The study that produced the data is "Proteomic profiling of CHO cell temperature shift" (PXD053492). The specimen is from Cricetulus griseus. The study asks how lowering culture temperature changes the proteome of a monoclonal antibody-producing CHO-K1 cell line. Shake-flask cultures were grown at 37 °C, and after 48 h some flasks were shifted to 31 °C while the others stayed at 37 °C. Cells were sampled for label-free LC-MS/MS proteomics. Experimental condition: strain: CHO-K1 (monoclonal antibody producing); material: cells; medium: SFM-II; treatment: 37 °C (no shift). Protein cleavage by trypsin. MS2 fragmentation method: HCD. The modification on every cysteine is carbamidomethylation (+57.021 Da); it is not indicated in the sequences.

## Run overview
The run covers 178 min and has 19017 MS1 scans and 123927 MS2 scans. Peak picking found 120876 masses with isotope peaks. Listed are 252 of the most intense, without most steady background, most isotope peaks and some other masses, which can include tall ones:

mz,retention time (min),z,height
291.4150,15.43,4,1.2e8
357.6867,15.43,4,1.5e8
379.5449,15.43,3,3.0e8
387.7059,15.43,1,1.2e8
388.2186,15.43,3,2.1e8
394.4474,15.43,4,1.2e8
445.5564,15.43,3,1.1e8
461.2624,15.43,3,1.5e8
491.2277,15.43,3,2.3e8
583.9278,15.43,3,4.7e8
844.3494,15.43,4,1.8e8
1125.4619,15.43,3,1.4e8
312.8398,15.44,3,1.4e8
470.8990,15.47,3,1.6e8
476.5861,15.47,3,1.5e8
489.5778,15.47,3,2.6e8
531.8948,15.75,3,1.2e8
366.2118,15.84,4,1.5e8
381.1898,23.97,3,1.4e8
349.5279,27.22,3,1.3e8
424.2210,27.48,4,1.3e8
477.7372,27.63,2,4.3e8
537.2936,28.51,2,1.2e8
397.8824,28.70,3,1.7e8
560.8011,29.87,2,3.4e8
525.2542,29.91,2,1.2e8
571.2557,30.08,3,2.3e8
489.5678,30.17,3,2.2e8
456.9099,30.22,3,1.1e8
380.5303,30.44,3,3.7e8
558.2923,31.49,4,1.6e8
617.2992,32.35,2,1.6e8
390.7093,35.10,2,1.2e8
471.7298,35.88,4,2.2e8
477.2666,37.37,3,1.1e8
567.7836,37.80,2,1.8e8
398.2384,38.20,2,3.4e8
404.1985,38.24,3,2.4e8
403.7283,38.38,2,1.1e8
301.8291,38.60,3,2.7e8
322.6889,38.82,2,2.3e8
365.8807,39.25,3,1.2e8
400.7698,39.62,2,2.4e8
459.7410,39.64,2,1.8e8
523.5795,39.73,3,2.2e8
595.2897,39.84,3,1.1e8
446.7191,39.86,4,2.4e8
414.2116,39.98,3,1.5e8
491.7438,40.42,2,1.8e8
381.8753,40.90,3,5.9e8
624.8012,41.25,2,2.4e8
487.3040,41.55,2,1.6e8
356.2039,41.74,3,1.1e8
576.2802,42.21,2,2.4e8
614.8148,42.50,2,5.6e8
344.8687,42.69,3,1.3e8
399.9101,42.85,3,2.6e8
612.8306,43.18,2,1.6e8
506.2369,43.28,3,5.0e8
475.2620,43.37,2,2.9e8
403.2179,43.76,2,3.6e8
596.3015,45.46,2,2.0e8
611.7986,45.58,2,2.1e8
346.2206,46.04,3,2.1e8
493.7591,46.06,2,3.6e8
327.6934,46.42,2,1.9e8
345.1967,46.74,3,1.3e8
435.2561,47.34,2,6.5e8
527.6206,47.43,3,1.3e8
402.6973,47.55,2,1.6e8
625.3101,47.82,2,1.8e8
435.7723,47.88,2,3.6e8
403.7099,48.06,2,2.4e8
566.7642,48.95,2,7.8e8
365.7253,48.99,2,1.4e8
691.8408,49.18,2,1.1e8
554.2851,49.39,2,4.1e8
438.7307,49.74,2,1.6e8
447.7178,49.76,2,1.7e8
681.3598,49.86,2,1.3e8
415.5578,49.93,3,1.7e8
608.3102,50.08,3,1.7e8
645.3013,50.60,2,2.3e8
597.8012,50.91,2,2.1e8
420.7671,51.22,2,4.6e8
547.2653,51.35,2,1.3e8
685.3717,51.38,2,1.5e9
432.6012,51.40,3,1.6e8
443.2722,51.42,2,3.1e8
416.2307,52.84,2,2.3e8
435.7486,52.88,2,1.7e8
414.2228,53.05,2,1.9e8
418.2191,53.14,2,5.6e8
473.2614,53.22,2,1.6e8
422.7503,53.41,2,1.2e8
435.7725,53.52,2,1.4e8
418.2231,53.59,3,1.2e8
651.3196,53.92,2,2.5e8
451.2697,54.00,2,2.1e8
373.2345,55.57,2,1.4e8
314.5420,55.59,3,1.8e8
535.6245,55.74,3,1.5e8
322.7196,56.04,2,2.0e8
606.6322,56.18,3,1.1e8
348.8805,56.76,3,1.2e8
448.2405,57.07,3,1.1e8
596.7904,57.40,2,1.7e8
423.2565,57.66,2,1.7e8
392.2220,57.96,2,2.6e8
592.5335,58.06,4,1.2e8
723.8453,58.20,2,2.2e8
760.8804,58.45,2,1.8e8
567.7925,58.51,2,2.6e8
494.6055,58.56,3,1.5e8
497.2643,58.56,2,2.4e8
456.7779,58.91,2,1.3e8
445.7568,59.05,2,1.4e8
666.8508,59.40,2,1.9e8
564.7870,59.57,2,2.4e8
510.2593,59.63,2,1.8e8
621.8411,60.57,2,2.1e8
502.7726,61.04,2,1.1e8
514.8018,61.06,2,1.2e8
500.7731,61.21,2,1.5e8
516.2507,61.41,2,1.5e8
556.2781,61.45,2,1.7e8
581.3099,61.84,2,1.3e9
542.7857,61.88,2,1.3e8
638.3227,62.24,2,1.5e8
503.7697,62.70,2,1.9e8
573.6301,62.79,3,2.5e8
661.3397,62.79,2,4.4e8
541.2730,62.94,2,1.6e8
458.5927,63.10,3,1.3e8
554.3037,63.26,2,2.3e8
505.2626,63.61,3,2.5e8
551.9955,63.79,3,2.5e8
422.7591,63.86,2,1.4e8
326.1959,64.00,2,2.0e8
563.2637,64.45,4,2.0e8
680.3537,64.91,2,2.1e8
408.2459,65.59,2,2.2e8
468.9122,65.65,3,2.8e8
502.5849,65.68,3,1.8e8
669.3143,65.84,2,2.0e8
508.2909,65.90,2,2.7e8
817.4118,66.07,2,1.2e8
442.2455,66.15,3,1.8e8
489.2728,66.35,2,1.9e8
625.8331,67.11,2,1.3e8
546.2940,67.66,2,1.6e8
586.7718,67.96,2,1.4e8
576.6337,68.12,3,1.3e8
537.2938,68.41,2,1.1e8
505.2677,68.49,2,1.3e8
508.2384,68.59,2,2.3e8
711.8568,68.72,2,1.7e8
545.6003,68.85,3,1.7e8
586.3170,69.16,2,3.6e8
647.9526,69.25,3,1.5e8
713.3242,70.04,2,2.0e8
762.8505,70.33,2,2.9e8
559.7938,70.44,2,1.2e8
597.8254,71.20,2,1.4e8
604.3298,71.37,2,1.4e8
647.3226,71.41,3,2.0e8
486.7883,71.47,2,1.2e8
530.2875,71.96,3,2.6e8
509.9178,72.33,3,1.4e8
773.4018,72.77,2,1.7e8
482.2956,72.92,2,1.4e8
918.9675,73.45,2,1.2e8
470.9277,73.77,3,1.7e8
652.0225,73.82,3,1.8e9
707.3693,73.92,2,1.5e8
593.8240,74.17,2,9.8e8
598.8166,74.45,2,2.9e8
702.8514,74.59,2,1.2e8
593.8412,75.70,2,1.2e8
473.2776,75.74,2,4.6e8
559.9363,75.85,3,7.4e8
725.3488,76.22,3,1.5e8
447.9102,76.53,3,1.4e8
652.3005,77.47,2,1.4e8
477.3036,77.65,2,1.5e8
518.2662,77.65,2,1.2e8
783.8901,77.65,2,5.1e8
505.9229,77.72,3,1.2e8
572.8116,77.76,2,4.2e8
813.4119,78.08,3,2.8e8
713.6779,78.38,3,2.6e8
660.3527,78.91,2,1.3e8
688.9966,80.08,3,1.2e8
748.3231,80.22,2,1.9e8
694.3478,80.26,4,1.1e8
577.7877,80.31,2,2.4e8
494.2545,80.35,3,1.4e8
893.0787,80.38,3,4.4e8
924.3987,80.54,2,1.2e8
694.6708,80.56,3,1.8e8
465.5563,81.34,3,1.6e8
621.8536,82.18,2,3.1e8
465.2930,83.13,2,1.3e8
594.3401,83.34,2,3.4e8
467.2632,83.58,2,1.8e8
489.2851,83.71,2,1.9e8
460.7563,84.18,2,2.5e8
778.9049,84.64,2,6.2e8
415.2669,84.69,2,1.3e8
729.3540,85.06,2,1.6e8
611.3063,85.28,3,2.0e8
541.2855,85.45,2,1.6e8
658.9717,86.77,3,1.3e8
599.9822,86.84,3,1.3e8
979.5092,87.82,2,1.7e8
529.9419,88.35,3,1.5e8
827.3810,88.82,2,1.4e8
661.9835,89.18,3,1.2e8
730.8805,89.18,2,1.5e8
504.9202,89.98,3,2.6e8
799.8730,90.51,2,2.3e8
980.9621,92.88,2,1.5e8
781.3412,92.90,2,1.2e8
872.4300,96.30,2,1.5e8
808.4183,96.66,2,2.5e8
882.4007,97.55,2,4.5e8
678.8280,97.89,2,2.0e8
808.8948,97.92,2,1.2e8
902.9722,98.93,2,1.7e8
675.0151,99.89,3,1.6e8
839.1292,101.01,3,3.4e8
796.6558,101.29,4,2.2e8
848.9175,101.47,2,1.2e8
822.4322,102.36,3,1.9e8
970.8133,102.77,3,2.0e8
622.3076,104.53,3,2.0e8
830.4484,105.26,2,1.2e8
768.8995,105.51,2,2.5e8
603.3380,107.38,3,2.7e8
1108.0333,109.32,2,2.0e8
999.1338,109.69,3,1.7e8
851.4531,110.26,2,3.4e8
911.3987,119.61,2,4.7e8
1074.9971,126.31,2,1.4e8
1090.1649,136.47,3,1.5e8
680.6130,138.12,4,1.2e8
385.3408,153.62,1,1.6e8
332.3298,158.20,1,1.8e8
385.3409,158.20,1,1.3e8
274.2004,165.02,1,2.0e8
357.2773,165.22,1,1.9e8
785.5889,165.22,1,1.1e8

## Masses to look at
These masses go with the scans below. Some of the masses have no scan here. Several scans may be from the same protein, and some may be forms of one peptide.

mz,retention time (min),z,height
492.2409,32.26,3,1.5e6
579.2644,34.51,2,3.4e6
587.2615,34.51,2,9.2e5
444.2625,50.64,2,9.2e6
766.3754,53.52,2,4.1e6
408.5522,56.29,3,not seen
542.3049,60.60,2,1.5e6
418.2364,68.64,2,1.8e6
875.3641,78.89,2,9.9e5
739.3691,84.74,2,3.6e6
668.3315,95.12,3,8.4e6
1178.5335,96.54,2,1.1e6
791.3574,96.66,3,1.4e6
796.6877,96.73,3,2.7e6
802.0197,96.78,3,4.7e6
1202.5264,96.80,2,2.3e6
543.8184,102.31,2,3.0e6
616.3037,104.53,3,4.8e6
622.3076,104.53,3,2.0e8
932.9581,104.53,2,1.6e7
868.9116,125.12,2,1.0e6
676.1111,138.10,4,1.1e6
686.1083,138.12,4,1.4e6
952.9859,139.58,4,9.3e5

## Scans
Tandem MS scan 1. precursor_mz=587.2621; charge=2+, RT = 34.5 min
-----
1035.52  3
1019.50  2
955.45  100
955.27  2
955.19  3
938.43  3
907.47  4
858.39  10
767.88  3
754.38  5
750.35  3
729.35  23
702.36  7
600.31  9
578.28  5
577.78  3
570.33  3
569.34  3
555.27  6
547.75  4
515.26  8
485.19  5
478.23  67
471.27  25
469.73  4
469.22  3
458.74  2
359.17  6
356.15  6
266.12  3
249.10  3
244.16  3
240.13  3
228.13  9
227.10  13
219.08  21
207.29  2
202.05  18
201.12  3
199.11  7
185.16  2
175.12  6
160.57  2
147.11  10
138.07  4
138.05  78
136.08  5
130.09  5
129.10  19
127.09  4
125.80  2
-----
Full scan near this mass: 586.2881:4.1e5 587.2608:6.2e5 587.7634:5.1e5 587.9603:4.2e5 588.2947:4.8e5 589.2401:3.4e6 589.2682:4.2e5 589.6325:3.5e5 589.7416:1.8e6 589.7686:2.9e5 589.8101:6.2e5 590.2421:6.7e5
Assigned peaks:
ion	m/z
y1 +R	175.12
y5	471.27
y6 +E	600.31
y7 +E	729.35
y8 +E	858.39
y9 +P	955.45
y9^2	478.23
b2 +AM[Oxidation]	219.08
y9-NH3	938.43
y9-H2O^2	469.22
int PE-CO	199.11
int PE	227.10
int PAA	240.13
int PEE	356.15
int PEEE	485.19
Best candidate: AM[Oxidation]PEEEPAAGR, 0.99
Source protein: Probable ATP-dependent RNA helicase DDX27 (Ddx27, A0A8C2M796)

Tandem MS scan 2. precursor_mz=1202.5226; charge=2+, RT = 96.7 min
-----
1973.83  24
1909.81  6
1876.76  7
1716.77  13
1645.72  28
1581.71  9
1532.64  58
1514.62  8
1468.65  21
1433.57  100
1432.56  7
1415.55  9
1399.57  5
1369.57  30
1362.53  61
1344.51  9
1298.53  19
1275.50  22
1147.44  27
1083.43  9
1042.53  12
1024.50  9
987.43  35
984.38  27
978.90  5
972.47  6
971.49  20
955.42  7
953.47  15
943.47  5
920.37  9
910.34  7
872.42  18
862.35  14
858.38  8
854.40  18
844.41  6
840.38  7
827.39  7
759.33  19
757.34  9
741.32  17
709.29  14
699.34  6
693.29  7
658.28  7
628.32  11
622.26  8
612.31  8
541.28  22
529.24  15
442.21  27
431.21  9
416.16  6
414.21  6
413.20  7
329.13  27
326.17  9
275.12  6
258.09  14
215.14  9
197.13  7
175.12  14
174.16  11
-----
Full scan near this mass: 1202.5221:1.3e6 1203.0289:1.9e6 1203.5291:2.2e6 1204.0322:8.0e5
Assigned peaks:
ion	m/z
y1 +R	175.12
y5	622.26
y6 +S	709.29
y8 +GW[Dioxidation]	984.38
y9 +Y	1147.44
y10 +Q	1275.50
y11 +S	1362.53
y12 +A	1433.57
y13 +V	1532.64
y14 +L	1645.72
y15 +A	1716.77
y16 +C	1876.76
y17 +P	1973.83
y17^2	987.43
b2 +LT	215.14
b4 +ES	431.21
b7 +PCA	759.33
b8 +L	872.42
b9 +V	971.49
b10 +A	1042.53
y7-NH3	910.34
y11-CH4SO	1298.53
y11-H2O	1344.51
y12-CH4SO	1369.57
y12-H2O	1415.55
y13-CH4SO	1468.65
y13-H2O	1514.62
y17-NH3^2	978.90
b2-H2O	197.13
b3-H2O	326.17
b4-H2O	413.20
b7-H2O	741.32
b8-H2O	854.40
b9-H2O	953.47
b10-H2O	1024.50
int PC	258.09
int PCA	329.13
int SPCA	416.16
int PCAL	442.21
int PCALV	541.28
Best candidate: LTESPCALVASQYGW[Dioxidation]SGNM[Oxidation]ER, 0.90
Source protein: Endoplasmin (Hsp90b1, G3HQM6)

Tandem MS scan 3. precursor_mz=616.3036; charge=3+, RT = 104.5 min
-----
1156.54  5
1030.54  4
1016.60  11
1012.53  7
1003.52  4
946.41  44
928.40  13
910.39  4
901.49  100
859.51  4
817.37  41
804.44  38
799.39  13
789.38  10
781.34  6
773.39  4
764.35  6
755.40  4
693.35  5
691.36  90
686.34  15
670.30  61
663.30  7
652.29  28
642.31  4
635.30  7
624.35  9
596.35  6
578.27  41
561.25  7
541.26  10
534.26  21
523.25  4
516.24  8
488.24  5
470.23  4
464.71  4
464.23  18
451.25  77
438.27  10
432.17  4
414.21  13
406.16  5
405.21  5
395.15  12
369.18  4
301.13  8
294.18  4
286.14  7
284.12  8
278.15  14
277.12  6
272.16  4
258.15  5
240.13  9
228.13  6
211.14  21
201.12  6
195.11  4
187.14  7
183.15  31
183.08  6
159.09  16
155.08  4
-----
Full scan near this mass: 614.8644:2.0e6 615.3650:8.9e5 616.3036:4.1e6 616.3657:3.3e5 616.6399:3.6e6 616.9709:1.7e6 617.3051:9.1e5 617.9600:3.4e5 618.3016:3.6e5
Assigned peaks:
ion	m/z
y2 +MK	278.15
y3 +W	464.23
y4 +N	578.27
y5 +L	691.36
y6 +L	804.44
y7 +P	901.49
y7^2	451.25
y8 +E	1030.54
y12^2	773.39
b5	541.26
b6 +E	670.30
b7 +F	817.37
b8 +E	946.41
b10 +PL	1156.54
y4-NH3	561.25
y8-H2O	1012.53
b2-H2O	183.08
b3-H2O	284.12
b4-H2O	395.15
b5-H2O	523.25
b6-H2O	652.29
b8-H2O	928.40
b8-H2O^2	464.71
a6	642.31
a7	789.38
int PL-CO	183.15
int PL	211.14
int LN	228.13
int E[Dehydrated]K	240.13
int KE	258.15
int EF	277.12
int NW	301.13
int KEF	405.21
int EFE	406.16
int LNW	414.21
int NWM	432.17
int PLLN	438.27
int E[Dehydrated]KEF	516.24
int KEFE	534.26
int PLLNW	624.35
imm. W	159.09
Best candidate: EATE[Dehydrated]KEFEPLLNWMK, 0.60; alternatively EAT[Dehydrated]EKEFEPLLNWMK, 0.15; alternatively E[Dehydrated]ATEKEFEPLLNWMK, 0.10
The site of the modification is ambiguous.
Source protein: Endoplasmin (Hsp90b1, G3HQM6)

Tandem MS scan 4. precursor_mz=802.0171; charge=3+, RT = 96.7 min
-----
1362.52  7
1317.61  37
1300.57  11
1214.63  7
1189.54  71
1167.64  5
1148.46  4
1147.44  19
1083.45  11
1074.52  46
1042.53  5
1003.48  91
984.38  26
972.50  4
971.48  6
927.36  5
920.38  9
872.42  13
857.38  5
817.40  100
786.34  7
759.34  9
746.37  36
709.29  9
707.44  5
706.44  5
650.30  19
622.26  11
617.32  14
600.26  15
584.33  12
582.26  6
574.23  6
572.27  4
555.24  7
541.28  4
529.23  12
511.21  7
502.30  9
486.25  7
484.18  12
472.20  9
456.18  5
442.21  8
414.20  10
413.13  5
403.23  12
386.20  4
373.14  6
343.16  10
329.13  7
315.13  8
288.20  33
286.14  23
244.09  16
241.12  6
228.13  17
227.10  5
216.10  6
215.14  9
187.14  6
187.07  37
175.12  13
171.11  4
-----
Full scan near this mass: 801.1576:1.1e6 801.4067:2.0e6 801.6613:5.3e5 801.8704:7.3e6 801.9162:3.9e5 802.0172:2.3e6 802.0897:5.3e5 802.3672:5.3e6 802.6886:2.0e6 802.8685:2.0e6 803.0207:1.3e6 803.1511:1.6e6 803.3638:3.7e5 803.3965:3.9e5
Same neutral mass as scan 2, at another charge and at about the same time. Shared peaks include scan 2's b9, b10, y1, y5, y6, y8, y9 and y11.
Assigned peaks:
ion	m/z
y1 +R	175.12
y5	622.26
y6 +S	709.29
y7 +W[Dioxidation]	927.36
y8 +G	984.38
y9 +Y	1147.44
y9^2	574.23
y11 +SQ	1362.52
b2 +LT	215.14
b7	759.34
b8 +L	872.42
b9 +V	971.48
b10 +A	1042.53
y8-CH4SO	920.38
y8-NH3^2	484.18
y9-CH4SO	1083.45
a2	187.14
Best candidate: LTESPCALVASQYGW[Dioxidation]SGNM[Oxidation]ER, 0.90
Source protein: Endoplasmin (Hsp90b1, G3HQM6)

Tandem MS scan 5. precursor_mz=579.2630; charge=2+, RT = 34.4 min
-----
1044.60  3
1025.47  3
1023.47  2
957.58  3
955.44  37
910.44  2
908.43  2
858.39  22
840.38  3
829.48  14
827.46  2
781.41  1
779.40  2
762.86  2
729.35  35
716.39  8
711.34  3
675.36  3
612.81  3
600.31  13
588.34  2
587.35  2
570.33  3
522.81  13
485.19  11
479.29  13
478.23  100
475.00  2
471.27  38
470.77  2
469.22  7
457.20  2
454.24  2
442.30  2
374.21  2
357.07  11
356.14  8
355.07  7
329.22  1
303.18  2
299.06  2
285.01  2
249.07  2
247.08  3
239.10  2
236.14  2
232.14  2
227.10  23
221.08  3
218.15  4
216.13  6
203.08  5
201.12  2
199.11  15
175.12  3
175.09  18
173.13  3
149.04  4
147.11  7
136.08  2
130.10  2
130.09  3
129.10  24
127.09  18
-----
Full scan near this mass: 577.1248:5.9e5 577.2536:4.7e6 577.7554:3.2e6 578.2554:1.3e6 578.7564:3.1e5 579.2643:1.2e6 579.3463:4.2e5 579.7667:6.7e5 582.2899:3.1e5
Against scan 1, the neutral mass is about 16.00 Da lighter. The peaks in common include scan 1's y1, y5, y6, y7, y8, y9 and y9^2. Shifted by that mass: scan 1's b2 to 203.08.
Assigned peaks:
ion	m/z
y1 +R	175.12
y2 +G	232.14
y3 +A	303.18
y4 +A	374.21
y5 +P	471.27
y5^2	236.14
y6 +E	600.31
y7 +E	729.35
y8 +E	858.39
y9 +P	955.44
y9^2	478.23
b2 +AM	203.08
y5-NH3	454.24
y7-H2O	711.34
y8-H2O	840.38
y9-H2O^2	469.22
a2	175.09
int PE-CO	199.11
int PE	227.10
int PEE	356.14
int PEEE	485.19
Best candidate: AMPEEEPAAGR, 0.99
Source protein: Probable ATP-dependent RNA helicase DDX27 (Ddx27, A0A8C2M796)
Probable co-eluting peptide: ISKLEQQLAK (2+), giving y1 147.11, b2 201.12, y2 218.15, b3 329.22, y5 587.35, y6 716.39, b7 827.46, y7 829.48, y9 1044.60

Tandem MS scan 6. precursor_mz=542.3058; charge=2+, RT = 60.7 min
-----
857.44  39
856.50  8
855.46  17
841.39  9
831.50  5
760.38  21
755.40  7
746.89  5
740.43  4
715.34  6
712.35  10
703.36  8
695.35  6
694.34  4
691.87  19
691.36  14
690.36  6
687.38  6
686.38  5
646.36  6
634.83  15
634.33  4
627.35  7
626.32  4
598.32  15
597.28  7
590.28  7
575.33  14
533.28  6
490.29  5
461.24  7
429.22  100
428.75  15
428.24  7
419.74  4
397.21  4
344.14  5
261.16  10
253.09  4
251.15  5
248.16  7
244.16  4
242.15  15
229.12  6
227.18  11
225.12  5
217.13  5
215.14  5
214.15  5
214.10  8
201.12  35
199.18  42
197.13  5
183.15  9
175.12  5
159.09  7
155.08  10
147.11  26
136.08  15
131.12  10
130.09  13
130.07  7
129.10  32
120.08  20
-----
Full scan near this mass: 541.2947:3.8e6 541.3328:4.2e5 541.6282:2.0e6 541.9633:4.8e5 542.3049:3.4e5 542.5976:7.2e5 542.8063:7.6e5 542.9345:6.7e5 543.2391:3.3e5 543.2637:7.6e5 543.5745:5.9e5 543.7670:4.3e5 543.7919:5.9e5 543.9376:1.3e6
Assigned peaks:
ion	m/z
y1 +K	147.11
y2 +N	261.16
y4 +AE	461.24
y5 +E	590.28
y6 +L	703.36
y7 +G	760.38
y8 +P	857.44
y8^2	429.22
b2 +LL	227.18
y1-H2O	129.10
y1-NH3	130.09
a2	199.18
int PGLE	397.21
Best candidate: LLPGLEAENK, 0.99
Source protein: Dynein axonemal assembly factor 5 (Dnaaf5, A0A8C2M281)

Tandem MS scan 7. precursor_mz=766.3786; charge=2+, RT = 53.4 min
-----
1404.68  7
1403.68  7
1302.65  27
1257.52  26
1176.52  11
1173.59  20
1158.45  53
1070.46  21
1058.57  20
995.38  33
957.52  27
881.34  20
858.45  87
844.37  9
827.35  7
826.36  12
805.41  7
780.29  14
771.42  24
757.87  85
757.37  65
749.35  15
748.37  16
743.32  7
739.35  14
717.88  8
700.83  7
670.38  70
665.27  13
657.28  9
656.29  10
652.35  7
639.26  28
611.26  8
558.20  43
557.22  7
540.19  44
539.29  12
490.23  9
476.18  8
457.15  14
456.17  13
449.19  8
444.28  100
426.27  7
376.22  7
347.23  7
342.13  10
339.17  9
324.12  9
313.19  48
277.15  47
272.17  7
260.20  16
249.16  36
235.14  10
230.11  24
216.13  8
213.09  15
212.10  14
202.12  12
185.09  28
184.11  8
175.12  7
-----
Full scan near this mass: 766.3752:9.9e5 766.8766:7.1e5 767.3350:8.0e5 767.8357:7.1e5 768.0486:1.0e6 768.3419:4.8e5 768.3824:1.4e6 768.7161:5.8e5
Assigned peaks:
ion	m/z
y2 +KI	260.20
y3 +S	347.23
y4 +P	444.28
y6 +PE	670.38
y7 +T	771.42
y8 +S	858.45
y9 +V	957.52
y10 +T	1058.57
y11 +D	1173.59
y12 +E	1302.65
y13 +T	1403.68
b2 +QT	230.11
b13^2	700.83
y4-H2O	426.27
b2-H2O	212.10
b2-NH3	213.09
b3-NH3	342.13
b4-H2O	456.17
b4-NH3	457.15
b5-H2O	557.22
b5-NH3	558.20
b6-H2O	656.29
b6-NH3	657.28
b7-H2O	743.32
b8-H2O	844.37
b10-H2O	1070.46
a2	202.12
parent-H2O^2	757.37
int PS	185.09
int SK	216.13
int PSK	313.19
parent-H2O^2 13C	757.87
y13 13C	1404.68
Best candidate: QTEDTVSTPEPSKI, 0.99
Source protein: Large ribosomal subunit protein mL39 (Mrpl39, A0A9J7K8K4)

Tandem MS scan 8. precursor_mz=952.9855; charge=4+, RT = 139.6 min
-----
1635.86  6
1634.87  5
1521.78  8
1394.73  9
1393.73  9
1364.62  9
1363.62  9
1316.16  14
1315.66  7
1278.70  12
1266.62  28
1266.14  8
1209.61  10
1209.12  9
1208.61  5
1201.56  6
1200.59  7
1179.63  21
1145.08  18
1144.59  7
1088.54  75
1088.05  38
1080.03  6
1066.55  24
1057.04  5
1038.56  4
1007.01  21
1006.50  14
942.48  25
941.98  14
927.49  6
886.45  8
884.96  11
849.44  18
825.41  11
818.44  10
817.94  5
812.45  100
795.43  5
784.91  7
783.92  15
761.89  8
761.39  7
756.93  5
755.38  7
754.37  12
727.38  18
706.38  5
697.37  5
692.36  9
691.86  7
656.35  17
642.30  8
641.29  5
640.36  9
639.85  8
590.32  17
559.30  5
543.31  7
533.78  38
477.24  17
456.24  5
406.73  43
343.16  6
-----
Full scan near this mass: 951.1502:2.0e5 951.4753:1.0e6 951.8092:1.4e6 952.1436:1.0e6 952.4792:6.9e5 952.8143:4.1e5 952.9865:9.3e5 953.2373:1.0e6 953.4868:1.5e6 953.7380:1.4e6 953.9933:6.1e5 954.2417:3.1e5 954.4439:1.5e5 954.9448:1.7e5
Assigned peaks:
ion	m/z
y5	559.30
y7 +PR	812.45
y7^2	406.73
y8 +D	927.49
y12^2	656.35
y13^2 +A	691.86
y14^2 +A	727.38
y15^2 +I	783.92
y16^2 +M	849.44
y17^2 +A	884.96
y18^2 +N	941.98
y19^2 +E	1006.50
y20^2 +Y	1088.05
y21^2 +I	1144.59
y22^2 +Q	1208.61
y23^2 +D	1266.14
y24^2 +V	1315.66
b5	641.29
b6 +L	754.37
b7 +A	825.41
b8^2 +Q	477.24
b9 +L	1066.55
b9^2	533.78
b10 +L	1179.63
b10^2	590.32
b11 +V	1278.70
b11^2	639.85
b12 +D	1393.73
b12^2	697.37
b13 +Q	1521.78
b13^2	761.39
b14 +I	1634.87
b14^2	817.94
y7-NH3	795.43
a9	1038.56
int VDQ	343.16
int LVDQ	456.24
y13^2 13C	692.36
b13^2 13C	761.89
b14^2 13C	818.44
y18^2 13C	942.48
y19^2 13C	1007.01
y21^2 13C	1145.08
y22^2 13C	1209.12
y24^2 13C	1316.16
b12 13C	1394.73
Best candidate: EREPELAQLLVDQIYENAMIAAGLVDDPRPMVGR, 0.99
Source protein: Heat shock protein 75 kDa, mitochondrial (Trap1, G3I027)

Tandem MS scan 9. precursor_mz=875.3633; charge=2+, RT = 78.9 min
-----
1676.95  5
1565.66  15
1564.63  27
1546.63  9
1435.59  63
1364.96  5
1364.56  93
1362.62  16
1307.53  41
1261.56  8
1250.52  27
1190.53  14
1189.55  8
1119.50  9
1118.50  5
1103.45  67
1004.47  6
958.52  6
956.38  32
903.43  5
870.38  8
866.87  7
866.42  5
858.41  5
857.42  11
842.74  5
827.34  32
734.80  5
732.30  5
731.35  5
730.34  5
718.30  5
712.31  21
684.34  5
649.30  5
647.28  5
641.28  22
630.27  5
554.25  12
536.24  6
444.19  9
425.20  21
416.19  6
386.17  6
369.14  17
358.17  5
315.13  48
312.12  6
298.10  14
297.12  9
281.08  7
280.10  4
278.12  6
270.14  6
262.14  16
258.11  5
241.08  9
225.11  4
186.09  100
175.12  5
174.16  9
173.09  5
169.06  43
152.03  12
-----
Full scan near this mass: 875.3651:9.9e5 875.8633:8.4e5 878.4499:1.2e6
Assigned peaks:
ion	m/z
y2 +DK	262.14
y3 +Y	425.20
y4 +E	554.25
y5 +S	641.28
y6 +A	712.31
y7 +D	827.34
y8 +E	956.38
y9 +F	1103.45
y10 +F	1250.52
y11 +G	1307.53
y12 +G	1364.56
y13 +A	1435.59
y13^2	718.30
y14 +E	1564.63
b2 +GQ	186.09
b3 +E	315.13
b4 +A	386.17
b7 +GGF	647.28
y4-H2O	536.24
y14-H2O	1546.63
b2-NH3	169.06
b3-H2O	297.12
b3-NH3	298.10
b4-NH3	369.14
a4	358.17
int QE	258.11
Best candidate: GQEAGGFFEDASEYDK, 0.99
Source protein: Probable ATP-dependent RNA helicase DDX27 (Ddx27, A0A8C2M796)

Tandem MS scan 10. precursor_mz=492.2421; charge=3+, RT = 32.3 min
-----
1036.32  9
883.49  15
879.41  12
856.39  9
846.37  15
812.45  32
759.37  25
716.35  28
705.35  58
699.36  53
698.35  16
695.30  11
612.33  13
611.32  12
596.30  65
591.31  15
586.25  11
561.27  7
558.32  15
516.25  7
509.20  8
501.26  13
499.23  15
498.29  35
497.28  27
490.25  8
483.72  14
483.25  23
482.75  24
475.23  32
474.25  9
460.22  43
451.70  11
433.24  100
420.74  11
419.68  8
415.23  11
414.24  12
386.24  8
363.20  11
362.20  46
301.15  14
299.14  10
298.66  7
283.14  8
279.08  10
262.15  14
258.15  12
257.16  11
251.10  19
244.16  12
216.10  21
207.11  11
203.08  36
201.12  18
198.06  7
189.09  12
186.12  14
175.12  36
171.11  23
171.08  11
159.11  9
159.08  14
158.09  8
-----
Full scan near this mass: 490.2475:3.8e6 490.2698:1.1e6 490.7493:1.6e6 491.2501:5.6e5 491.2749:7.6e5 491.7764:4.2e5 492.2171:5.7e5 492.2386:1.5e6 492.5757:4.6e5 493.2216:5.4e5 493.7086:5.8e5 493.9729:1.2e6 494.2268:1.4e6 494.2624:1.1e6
Assigned peaks:
ion	m/z
y3 +SQK	362.20
y4 +A	433.24
y5 +Y	596.30
y5^2	298.66
y6 +Y	759.37
b2 +GK	186.12
b3 +D	301.15
b4 +I	414.24
b5 +S	501.26
b7 +TN	716.35
b8 +Y	879.41
y2-H2O	257.16
y2-NH3	258.15
y4-H2O	415.23
y7-NH3	856.39
b3-H2O	283.14
b7-H2O	698.35
a4	386.24
Best candidate: GKDISTNYYASQK, 0.99
Source protein: Endoplasmin (Hsp90b1, G3HQM6)

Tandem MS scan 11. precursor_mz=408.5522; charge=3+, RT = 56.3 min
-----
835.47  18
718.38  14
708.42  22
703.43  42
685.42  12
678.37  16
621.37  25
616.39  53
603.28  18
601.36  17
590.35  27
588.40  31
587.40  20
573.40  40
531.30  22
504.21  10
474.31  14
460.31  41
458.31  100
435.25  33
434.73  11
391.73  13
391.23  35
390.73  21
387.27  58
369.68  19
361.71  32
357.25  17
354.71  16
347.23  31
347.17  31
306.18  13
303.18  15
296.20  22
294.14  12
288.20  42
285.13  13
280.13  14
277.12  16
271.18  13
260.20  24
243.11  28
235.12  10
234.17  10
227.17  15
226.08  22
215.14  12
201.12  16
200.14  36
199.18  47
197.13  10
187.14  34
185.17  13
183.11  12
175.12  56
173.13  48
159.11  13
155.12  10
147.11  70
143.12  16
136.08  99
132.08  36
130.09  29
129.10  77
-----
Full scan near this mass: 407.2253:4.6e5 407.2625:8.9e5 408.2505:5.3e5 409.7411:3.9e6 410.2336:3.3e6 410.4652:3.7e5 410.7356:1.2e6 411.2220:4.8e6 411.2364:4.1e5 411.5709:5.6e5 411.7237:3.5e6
Assigned peaks:
ion	m/z
y1 +R	175.12
y2 +L	288.20
y3 +V	387.27
y4 +A	458.31
y5 +Y	621.37
y7 +DV	835.47
b4	504.21
b5 +V	603.28
y2-NH3	271.18
imm. Y	136.08
Best candidate: MEKDVYAVLR, 0.99
Source protein: Probable ATP-dependent RNA helicase DDX27 (Ddx27, A0A8C2M796)

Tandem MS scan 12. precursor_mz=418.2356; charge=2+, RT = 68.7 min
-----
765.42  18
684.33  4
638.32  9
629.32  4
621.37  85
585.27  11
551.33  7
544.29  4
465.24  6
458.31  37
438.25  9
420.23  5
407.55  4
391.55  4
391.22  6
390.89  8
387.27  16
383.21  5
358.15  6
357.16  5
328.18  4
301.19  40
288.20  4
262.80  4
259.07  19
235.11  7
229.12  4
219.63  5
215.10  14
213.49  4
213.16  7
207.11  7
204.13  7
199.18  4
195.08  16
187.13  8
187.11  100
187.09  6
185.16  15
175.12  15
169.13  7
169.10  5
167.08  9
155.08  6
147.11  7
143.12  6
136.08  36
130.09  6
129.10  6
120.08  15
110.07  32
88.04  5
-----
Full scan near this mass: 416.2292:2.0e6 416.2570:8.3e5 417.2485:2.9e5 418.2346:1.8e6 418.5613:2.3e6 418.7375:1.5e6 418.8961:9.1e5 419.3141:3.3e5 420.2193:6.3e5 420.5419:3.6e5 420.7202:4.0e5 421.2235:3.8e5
Relative to scan 11, the neutral mass is about 388.18 Da lighter. Shared peaks include that scan's y1, y2, y3, y4 and y5. Shifted by that mass: scan 11's b5 to 215.10 (b2 here).
Assigned peaks:
ion	m/z
y1 +R	175.12
y2 +L	288.20
y3 +V	387.27
y4 +A	458.31
y5 +Y	621.37
b2 +DV	215.10
a1	88.04
a2	187.11
int VL-CO	185.16
int VL	213.16
imm. Y	136.08
Best candidate: DVYAVLR, 0.99
Source protein: Probable ATP-dependent RNA helicase DDX27 (Ddx27, A0A8C2M796)

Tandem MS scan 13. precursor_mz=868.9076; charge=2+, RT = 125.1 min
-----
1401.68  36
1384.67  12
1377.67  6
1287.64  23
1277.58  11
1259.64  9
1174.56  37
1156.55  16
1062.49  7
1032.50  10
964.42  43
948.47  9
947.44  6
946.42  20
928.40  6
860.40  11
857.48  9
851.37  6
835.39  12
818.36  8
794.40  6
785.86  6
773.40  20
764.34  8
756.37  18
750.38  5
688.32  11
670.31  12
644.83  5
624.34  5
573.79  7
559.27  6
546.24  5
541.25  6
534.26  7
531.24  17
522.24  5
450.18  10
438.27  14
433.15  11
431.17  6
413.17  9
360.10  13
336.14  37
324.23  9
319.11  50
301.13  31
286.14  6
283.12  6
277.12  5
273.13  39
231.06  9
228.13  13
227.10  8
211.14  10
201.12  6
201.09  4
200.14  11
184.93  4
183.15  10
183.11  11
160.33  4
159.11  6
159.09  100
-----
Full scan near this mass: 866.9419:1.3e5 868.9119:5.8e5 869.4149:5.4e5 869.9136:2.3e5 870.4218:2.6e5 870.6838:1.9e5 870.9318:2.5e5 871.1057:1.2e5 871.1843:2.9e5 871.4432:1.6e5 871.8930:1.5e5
Assigned peaks:
ion	m/z
y2 +WM	336.14
y3 +N	450.18
y6 +PLL	773.40
b2 +EA	201.09
b4 +TE	431.17
b5 +K	559.27
b6 +E	688.32
b7 +F	835.39
b8 +E	964.42
b9^2 +P	531.24
b10 +L	1174.56
b11 +L	1287.64
b12 +N	1401.68
b13^2 +W	794.40
y3-NH3	433.15
y4-NH3	546.24
y6-NH3	756.37
y8-NH3	1032.50
y10-H2O^2	644.83
b4-H2O	413.17
b5-H2O	541.25
b6-H2O	670.31
b7-NH3	818.36
b8-H2O	946.42
b9-H2O^2	522.24
b10-H2O	1156.55
b12-NH3	1384.67
b13-NH3^2	785.86
a11	1259.64
parent-NH3^2	860.40
int PL-CO	183.15
int LN-CO	200.14
int PL	211.14
int EP	227.10
int LN	228.13
int NW-CO	273.13
int EF	277.12
int NW	301.13
int PLL	324.23
int PLLN	438.27
int EKEF	534.26
int PLLNW	624.34
imm. W	159.09
Best candidate: EATEKEFEPLLNWM, 0.99
Source protein: Endoplasmin (Hsp90b1, G3HQM6)

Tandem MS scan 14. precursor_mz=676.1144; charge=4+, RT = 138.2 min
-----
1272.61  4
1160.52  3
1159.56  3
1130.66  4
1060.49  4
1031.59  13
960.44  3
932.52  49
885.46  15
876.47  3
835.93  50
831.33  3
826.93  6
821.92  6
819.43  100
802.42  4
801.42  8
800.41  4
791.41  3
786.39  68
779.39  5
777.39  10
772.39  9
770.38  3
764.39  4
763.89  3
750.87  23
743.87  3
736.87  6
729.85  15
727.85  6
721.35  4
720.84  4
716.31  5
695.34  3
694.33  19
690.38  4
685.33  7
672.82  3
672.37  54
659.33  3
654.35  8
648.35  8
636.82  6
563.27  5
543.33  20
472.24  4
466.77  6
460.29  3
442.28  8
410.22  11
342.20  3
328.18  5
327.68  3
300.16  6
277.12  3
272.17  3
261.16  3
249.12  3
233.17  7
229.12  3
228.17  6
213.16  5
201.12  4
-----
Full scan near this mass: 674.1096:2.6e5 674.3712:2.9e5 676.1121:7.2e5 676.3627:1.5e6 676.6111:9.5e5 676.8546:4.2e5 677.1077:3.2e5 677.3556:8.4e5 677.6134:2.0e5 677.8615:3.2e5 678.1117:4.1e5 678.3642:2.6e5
Assigned peaks: none made
Best candidate: unknown

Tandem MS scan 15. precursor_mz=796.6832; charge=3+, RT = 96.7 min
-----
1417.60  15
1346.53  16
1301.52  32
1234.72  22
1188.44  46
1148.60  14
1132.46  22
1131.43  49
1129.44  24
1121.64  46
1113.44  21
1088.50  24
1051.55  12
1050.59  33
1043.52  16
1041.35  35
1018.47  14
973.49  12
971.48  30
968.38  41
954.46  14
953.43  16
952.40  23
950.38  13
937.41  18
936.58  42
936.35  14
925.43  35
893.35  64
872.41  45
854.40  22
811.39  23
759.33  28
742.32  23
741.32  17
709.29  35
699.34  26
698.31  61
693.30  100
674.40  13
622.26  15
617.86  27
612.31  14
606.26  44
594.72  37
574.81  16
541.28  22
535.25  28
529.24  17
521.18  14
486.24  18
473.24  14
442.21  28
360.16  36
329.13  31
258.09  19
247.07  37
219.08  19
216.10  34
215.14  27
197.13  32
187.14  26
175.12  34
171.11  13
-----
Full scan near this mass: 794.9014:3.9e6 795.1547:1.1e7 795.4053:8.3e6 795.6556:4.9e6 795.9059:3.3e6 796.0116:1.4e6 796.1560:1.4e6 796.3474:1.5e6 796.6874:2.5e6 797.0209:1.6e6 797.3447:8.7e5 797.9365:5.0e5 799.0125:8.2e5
Assigned peaks:
ion	m/z
y1 +R	175.12
y5	622.26
y6 +S	709.29
y8 +GW[Oxidation]	968.38
y9 +Y	1131.43
y11 +SQ	1346.53
y12 +A	1417.60
b2 +LT	215.14
b7	759.33
b8 +L	872.41
b9 +V	971.48
y7-H2O	893.35
y8-H2O	950.38
y9-H2O	1113.44
b2-H2O	197.13
b7-H2O	741.32
b8-H2O	854.40
a2	187.14
int PCA	329.13
int PCAL	442.21
int PCALV	541.28
int PCALVA	612.31
Best candidate: LTESPCALVASQYGW[Oxidation]SGNM[Oxidation]ER, 0.40
Source protein: Endoplasmin (Hsp90b1, G3HQM6), if the peptide is right

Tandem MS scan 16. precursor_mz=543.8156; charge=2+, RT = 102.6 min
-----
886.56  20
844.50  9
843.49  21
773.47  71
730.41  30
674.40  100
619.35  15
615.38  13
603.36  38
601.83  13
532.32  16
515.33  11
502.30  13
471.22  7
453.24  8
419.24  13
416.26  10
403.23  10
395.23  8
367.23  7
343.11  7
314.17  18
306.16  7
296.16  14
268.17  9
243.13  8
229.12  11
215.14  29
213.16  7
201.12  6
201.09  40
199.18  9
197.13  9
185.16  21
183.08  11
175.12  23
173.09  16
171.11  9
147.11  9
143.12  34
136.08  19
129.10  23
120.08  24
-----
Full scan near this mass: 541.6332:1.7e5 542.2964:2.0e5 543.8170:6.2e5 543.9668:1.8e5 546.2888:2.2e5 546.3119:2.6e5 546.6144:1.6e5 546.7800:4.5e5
Assigned peaks:
ion	m/z
y1 +R	175.12
y3 +LM	419.24
y4 +L	532.32
y5 +A	603.36
y6 +A	674.40
y7 +V	773.47
y8 +I	886.56
b2 +EA	201.09
b3 +I	314.17
b2-H2O	183.08
b3-H2O	296.16
b4-H2O	395.23
a2	173.09
int VA-CO	143.12
int VA	171.11
int IV-CO	185.16
int IV	213.16
Best candidate: EAIVAALLMR, 0.90
Source protein: Probable ATP-dependent RNA helicase DDX27 (Ddx27, A0A8C2M796)

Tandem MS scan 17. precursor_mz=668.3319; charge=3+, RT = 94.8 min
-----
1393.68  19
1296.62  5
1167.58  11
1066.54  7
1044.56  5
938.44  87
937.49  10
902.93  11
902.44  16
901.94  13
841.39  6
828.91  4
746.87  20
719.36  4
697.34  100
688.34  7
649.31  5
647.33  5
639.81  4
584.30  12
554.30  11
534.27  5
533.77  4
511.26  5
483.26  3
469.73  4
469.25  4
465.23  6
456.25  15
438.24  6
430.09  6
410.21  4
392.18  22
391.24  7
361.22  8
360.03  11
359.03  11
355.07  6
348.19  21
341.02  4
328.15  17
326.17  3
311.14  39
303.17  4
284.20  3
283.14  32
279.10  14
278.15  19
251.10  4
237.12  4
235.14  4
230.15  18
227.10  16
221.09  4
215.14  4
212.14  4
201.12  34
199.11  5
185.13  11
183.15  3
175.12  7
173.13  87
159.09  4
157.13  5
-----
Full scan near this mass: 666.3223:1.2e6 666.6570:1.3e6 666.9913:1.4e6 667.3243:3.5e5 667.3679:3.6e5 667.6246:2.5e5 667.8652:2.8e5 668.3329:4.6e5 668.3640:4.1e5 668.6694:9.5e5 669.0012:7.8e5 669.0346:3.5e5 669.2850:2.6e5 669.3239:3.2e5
Assigned peaks:
ion	m/z
y1 +R	175.12
y3 +VS	361.22
y7	841.39
y8 +P	938.44
y9 +K	1066.54
y9^2	533.77
y10 +T	1167.58
y10^2	584.30
y11 +E	1296.62
y12 +P	1393.68
y12^2	697.34
y13^2 +V	746.87
y15^2 +FY	901.94
b2 +SI	201.12
b3 +F	348.19
b4 +Y	511.26
y11-H2O^2	639.81
y12-H2O^2	688.34
a2	173.13
a4	483.26
int PE-CO	199.11
int TK-H2O	212.14
int PE	227.10
int TK	230.15
int FY-CO	283.14
int FY	311.14
int VPE	326.17
int PET	328.15
int FYV	410.21
int PETK	456.25
y9^2 13C	534.27
y15^2 13C	902.44
Best candidate: SIFYVPETKPSMFDVSR, 0.99
Source protein: Heat shock protein 75 kDa, mitochondrial (Trap1, G3I027)

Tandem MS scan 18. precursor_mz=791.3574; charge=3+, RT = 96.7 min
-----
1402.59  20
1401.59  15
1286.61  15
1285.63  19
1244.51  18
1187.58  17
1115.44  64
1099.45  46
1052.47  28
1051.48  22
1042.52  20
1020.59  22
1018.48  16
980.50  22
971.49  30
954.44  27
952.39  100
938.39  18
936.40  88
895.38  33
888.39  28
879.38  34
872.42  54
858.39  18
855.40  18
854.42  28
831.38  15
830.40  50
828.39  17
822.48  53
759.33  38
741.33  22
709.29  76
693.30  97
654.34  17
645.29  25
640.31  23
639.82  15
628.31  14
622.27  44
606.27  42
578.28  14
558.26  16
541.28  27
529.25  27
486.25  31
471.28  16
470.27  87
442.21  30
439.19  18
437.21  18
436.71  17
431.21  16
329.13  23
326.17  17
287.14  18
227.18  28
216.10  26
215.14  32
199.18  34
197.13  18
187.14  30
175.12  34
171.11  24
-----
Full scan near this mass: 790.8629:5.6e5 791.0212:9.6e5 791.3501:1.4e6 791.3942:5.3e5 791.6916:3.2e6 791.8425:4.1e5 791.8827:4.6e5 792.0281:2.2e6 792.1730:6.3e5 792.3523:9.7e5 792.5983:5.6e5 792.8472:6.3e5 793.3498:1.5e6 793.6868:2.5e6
Relative to scan 4, this peptide measures about 31.98 Da lighter. Recurring here: scan 4's b2, b7, b8, b9, b10, y1, y5 and y6. Moved by the same mass: that scan's y7 to 895.38, y8 to 952.39, y9 to 1115.44.
Assigned peaks:
ion	m/z
y1 +R	175.12
y5	622.27
y6 +S	709.29
y7 +W	895.38
y8 +G	952.39
y9 +Y	1115.44
y12 +ASQ	1401.59
b2 +LT	215.14
b4 +ES	431.21
b7 +PCA	759.33
b8 +L	872.42
b9 +V	971.49
b10 +A	1042.52
y2-NH3	287.14
y6-CH4SO	645.29
y7-CH4SO	831.38
y7-H2O^2	439.19
y8-CH4SO	888.39
b2-H2O	197.13
b3-H2O	326.17
b7-H2O	741.33
b8-H2O	854.42
a2	187.14
int PCA	329.13
int PCAL	442.21
int PCALV	541.28
y12 13C	1402.59
Best candidate: LTESPCALVASQYGWSGNM[Oxidation]ER, 0.98
Source protein: Endoplasmin (Hsp90b1, G3HQM6)

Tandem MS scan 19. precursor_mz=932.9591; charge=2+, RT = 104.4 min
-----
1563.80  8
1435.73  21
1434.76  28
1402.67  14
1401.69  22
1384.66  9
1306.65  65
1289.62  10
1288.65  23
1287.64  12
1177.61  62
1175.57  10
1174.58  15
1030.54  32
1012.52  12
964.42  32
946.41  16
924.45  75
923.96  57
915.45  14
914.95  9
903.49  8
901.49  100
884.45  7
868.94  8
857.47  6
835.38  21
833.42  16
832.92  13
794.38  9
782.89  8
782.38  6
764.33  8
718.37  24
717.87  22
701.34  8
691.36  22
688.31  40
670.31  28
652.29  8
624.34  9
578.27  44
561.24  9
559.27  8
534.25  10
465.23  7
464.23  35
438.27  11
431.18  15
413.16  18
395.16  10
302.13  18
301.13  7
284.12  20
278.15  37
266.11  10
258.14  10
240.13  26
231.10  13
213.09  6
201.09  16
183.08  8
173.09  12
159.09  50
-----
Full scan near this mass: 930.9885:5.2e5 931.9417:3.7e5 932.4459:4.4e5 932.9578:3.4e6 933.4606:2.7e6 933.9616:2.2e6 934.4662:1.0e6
Against scan 13, this peptide measures about 128.10 Da heavier. Shared peaks include that scan's b4, b5, b6, b7, b8, b11, b12 and b13^2. Shifted by that mass: that scan's y2 to 464.23 (y3 here), y3 to 578.27 (y4 here), y6 to 901.49 (y7 here).
Assigned peaks:
ion	m/z
y2 +MK	278.15
y3 +W	464.23
y4 +N	578.27
y5 +L	691.36
y7 +PL	901.49
y8 +E	1030.54
y9 +F	1177.61
y10 +E	1306.65
y11 +K	1434.76
y11^2	717.87
y12 +E	1563.80
y13^2 +T	832.92
b2 +EA	201.09
b3 +T	302.13
b4 +E	431.18
b5 +K	559.27
b6 +E	688.31
b7 +F	835.38
b8 +E	964.42
b11 +PLL	1287.64
b12 +N	1401.69
b12^2	701.34
b13^2 +W	794.38
y4-NH3	561.24
y8-H2O	1012.52
y10-H2O	1288.65
y10-NH3	1289.62
b2-H2O	183.08
b3-H2O	284.12
b4-H2O	413.16
b6-H2O	670.31
b8-H2O	946.41
b12-NH3	1384.66
a2	173.09
parent-H2O^2	923.96
parent-NH3^2	924.45
int TE-H2O	213.09
int TE	231.10
int EK-H2O	240.13
int EK	258.14
int NW	301.13
int PLLN	438.27
int PLLNW	624.34
imm. W	159.09
y11^2 13C	718.37
y13^2 13C	833.42
Best candidate: EATEKEFEPLLNWMK, 0.99
Source protein: Endoplasmin (Hsp90b1, G3HQM6)

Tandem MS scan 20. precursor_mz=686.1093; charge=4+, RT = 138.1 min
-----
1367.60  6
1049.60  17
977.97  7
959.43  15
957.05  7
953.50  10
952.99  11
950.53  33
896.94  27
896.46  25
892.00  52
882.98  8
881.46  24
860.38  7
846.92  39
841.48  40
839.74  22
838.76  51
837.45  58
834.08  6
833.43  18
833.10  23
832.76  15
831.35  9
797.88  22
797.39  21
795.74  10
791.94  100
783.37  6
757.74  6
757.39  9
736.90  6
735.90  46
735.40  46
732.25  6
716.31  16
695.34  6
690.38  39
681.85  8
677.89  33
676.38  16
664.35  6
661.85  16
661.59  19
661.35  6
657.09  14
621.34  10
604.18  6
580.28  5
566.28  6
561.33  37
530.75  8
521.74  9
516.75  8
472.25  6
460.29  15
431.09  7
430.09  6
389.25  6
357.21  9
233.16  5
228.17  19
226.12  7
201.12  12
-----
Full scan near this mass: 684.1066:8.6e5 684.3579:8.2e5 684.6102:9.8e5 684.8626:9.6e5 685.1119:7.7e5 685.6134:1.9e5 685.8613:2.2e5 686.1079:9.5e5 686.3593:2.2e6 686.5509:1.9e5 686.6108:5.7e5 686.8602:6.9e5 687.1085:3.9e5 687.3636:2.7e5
Assigned peaks: none made
Best candidate: no reliable match

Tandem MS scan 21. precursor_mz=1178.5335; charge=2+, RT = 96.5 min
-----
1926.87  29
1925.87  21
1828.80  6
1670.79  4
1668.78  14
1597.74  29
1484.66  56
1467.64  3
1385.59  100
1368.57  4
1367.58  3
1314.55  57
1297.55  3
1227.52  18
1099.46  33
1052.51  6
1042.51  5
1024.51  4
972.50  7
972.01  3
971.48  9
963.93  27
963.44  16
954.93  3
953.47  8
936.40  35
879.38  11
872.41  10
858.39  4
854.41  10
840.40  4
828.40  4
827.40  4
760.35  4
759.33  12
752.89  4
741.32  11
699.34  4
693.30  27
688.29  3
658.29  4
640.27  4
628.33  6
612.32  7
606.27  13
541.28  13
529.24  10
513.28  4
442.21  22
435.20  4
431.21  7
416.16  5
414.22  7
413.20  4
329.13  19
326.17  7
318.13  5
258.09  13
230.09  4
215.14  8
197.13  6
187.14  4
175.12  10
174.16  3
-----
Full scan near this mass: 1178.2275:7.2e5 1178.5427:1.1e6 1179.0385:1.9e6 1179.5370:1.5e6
Against scan 18, this peptide measures about 16.00 Da lighter. The peaks in common include scan 18's b2, b4, b7, b8, b9 and y1. Shifted by that mass: scan 18's y5 to 606.27, y6 to 693.30, y7 to 879.38, y8 to 936.40, y9 to 1099.46.
Assigned peaks:
ion	m/z
y1 +R	175.12
y3 +ME	435.20
y5 +GN	606.27
y6 +S	693.30
y7 +W	879.38
y8 +G	936.40
y9 +Y	1099.46
y10 +Q	1227.52
y11 +S	1314.55
y12 +A	1385.59
y13 +V	1484.66
y14 +L	1597.74
y15 +A	1668.78
y16 +C	1828.80
y17 +P	1925.87
y17^2	963.44
b2 +LT	215.14
b4 +ES	431.21
b6 +PC	688.29
b7 +A	759.33
b8 +L	872.41
b9 +V	971.48
y12-H2O	1367.58
y12-NH3	1368.57
y13-NH3	1467.64
b2-H2O	197.13
b3-H2O	326.17
b4-H2O	413.20
b7-H2O	741.32
b8-H2O	854.41
b9-H2O	953.47
b10-H2O	1024.51
a2	187.14
int PC-CO	230.09
int PC	258.09
int TES	318.13
int PCA	329.13
int SPCA	416.16
int PCAL	442.21
int PCALV	541.28
int PCALVA	612.32
y17^2 13C	963.93
y17 13C	1926.87
Best candidate: LTESPCALVASQYGWSGNMER, 0.99
Source protein: Endoplasmin (Hsp90b1, G3HQM6)

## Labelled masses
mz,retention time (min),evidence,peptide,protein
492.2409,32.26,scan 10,GKDISTNYYASQK,Hsp90b1
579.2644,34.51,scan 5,AMPEEEPAAGR,Ddx27
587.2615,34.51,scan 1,AM[Oxidation]PEEEPAAGR,Ddx27
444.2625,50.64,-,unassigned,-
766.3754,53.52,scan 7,QTEDTVSTPEPSKI,Mrpl39
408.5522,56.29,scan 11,MEKDVYAVLR,Ddx27
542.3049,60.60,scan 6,LLPGLEAENK,Dnaaf5
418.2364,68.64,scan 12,DVYAVLR,Ddx27
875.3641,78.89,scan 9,GQEAGGFFEDASEYDK,Ddx27
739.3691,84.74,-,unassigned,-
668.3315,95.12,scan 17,SIFYVPETKPSMFDVSR,Trap1
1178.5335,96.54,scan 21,LTESPCALVASQYGWSGNMER,Hsp90b1
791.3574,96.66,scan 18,LTESPCALVASQYGWSGNM[Oxidation]ER,Hsp90b1
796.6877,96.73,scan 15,LTESPCALVASQYGW[Oxidation]SGNM[Oxidation]ER (only a guess),"Hsp90b1, if the peptide is right"
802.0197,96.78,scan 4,LTESPCALVASQYGW[Dioxidation]SGNM[Oxidation]ER,Hsp90b1
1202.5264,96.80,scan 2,LTESPCALVASQYGW[Dioxidation]SGNM[Oxidation]ER,Hsp90b1
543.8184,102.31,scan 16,EAIVAALLMR,Ddx27
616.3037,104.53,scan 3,EATE[Dehydrated]KEFEPLLNWMK (site uncertain),Hsp90b1
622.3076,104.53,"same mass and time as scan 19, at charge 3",EATEKEFEPLLNWMK,Hsp90b1
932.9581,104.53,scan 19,EATEKEFEPLLNWMK,Hsp90b1
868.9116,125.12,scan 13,EATEKEFEPLLNWM,Hsp90b1
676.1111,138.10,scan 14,unassigned,-
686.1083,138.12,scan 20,unassigned,-
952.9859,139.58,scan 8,EREPELAQLLVDQIYENAMIAAGLVDDPRPMVGR,Trap1

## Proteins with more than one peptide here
- Scans 1, 5, 9, 11, 12 and 16: 5 peptides of Probable ATP-dependent RNA helicase DDX27 (Ddx27, A0A8C2M796). These scans cover residues 194-209, 444-453, 599-608 and 719-729 of its 788 residues.
- Scans 2, 3, 4, 10, 13, 18, 19 and 21: 4 peptides of Endoplasmin (Hsp90b1, G3HQM6). These scans cover residues 609-623, 640-660 and 670-682 of its 803 residues. Scan 15 may belong here too.
- Scans 8 and 17: 2 peptides of Heat shock protein 75 kDa, mitochondrial (Trap1, G3I027). These scans cover residues 343-359 and 661-694 of its 706 residues.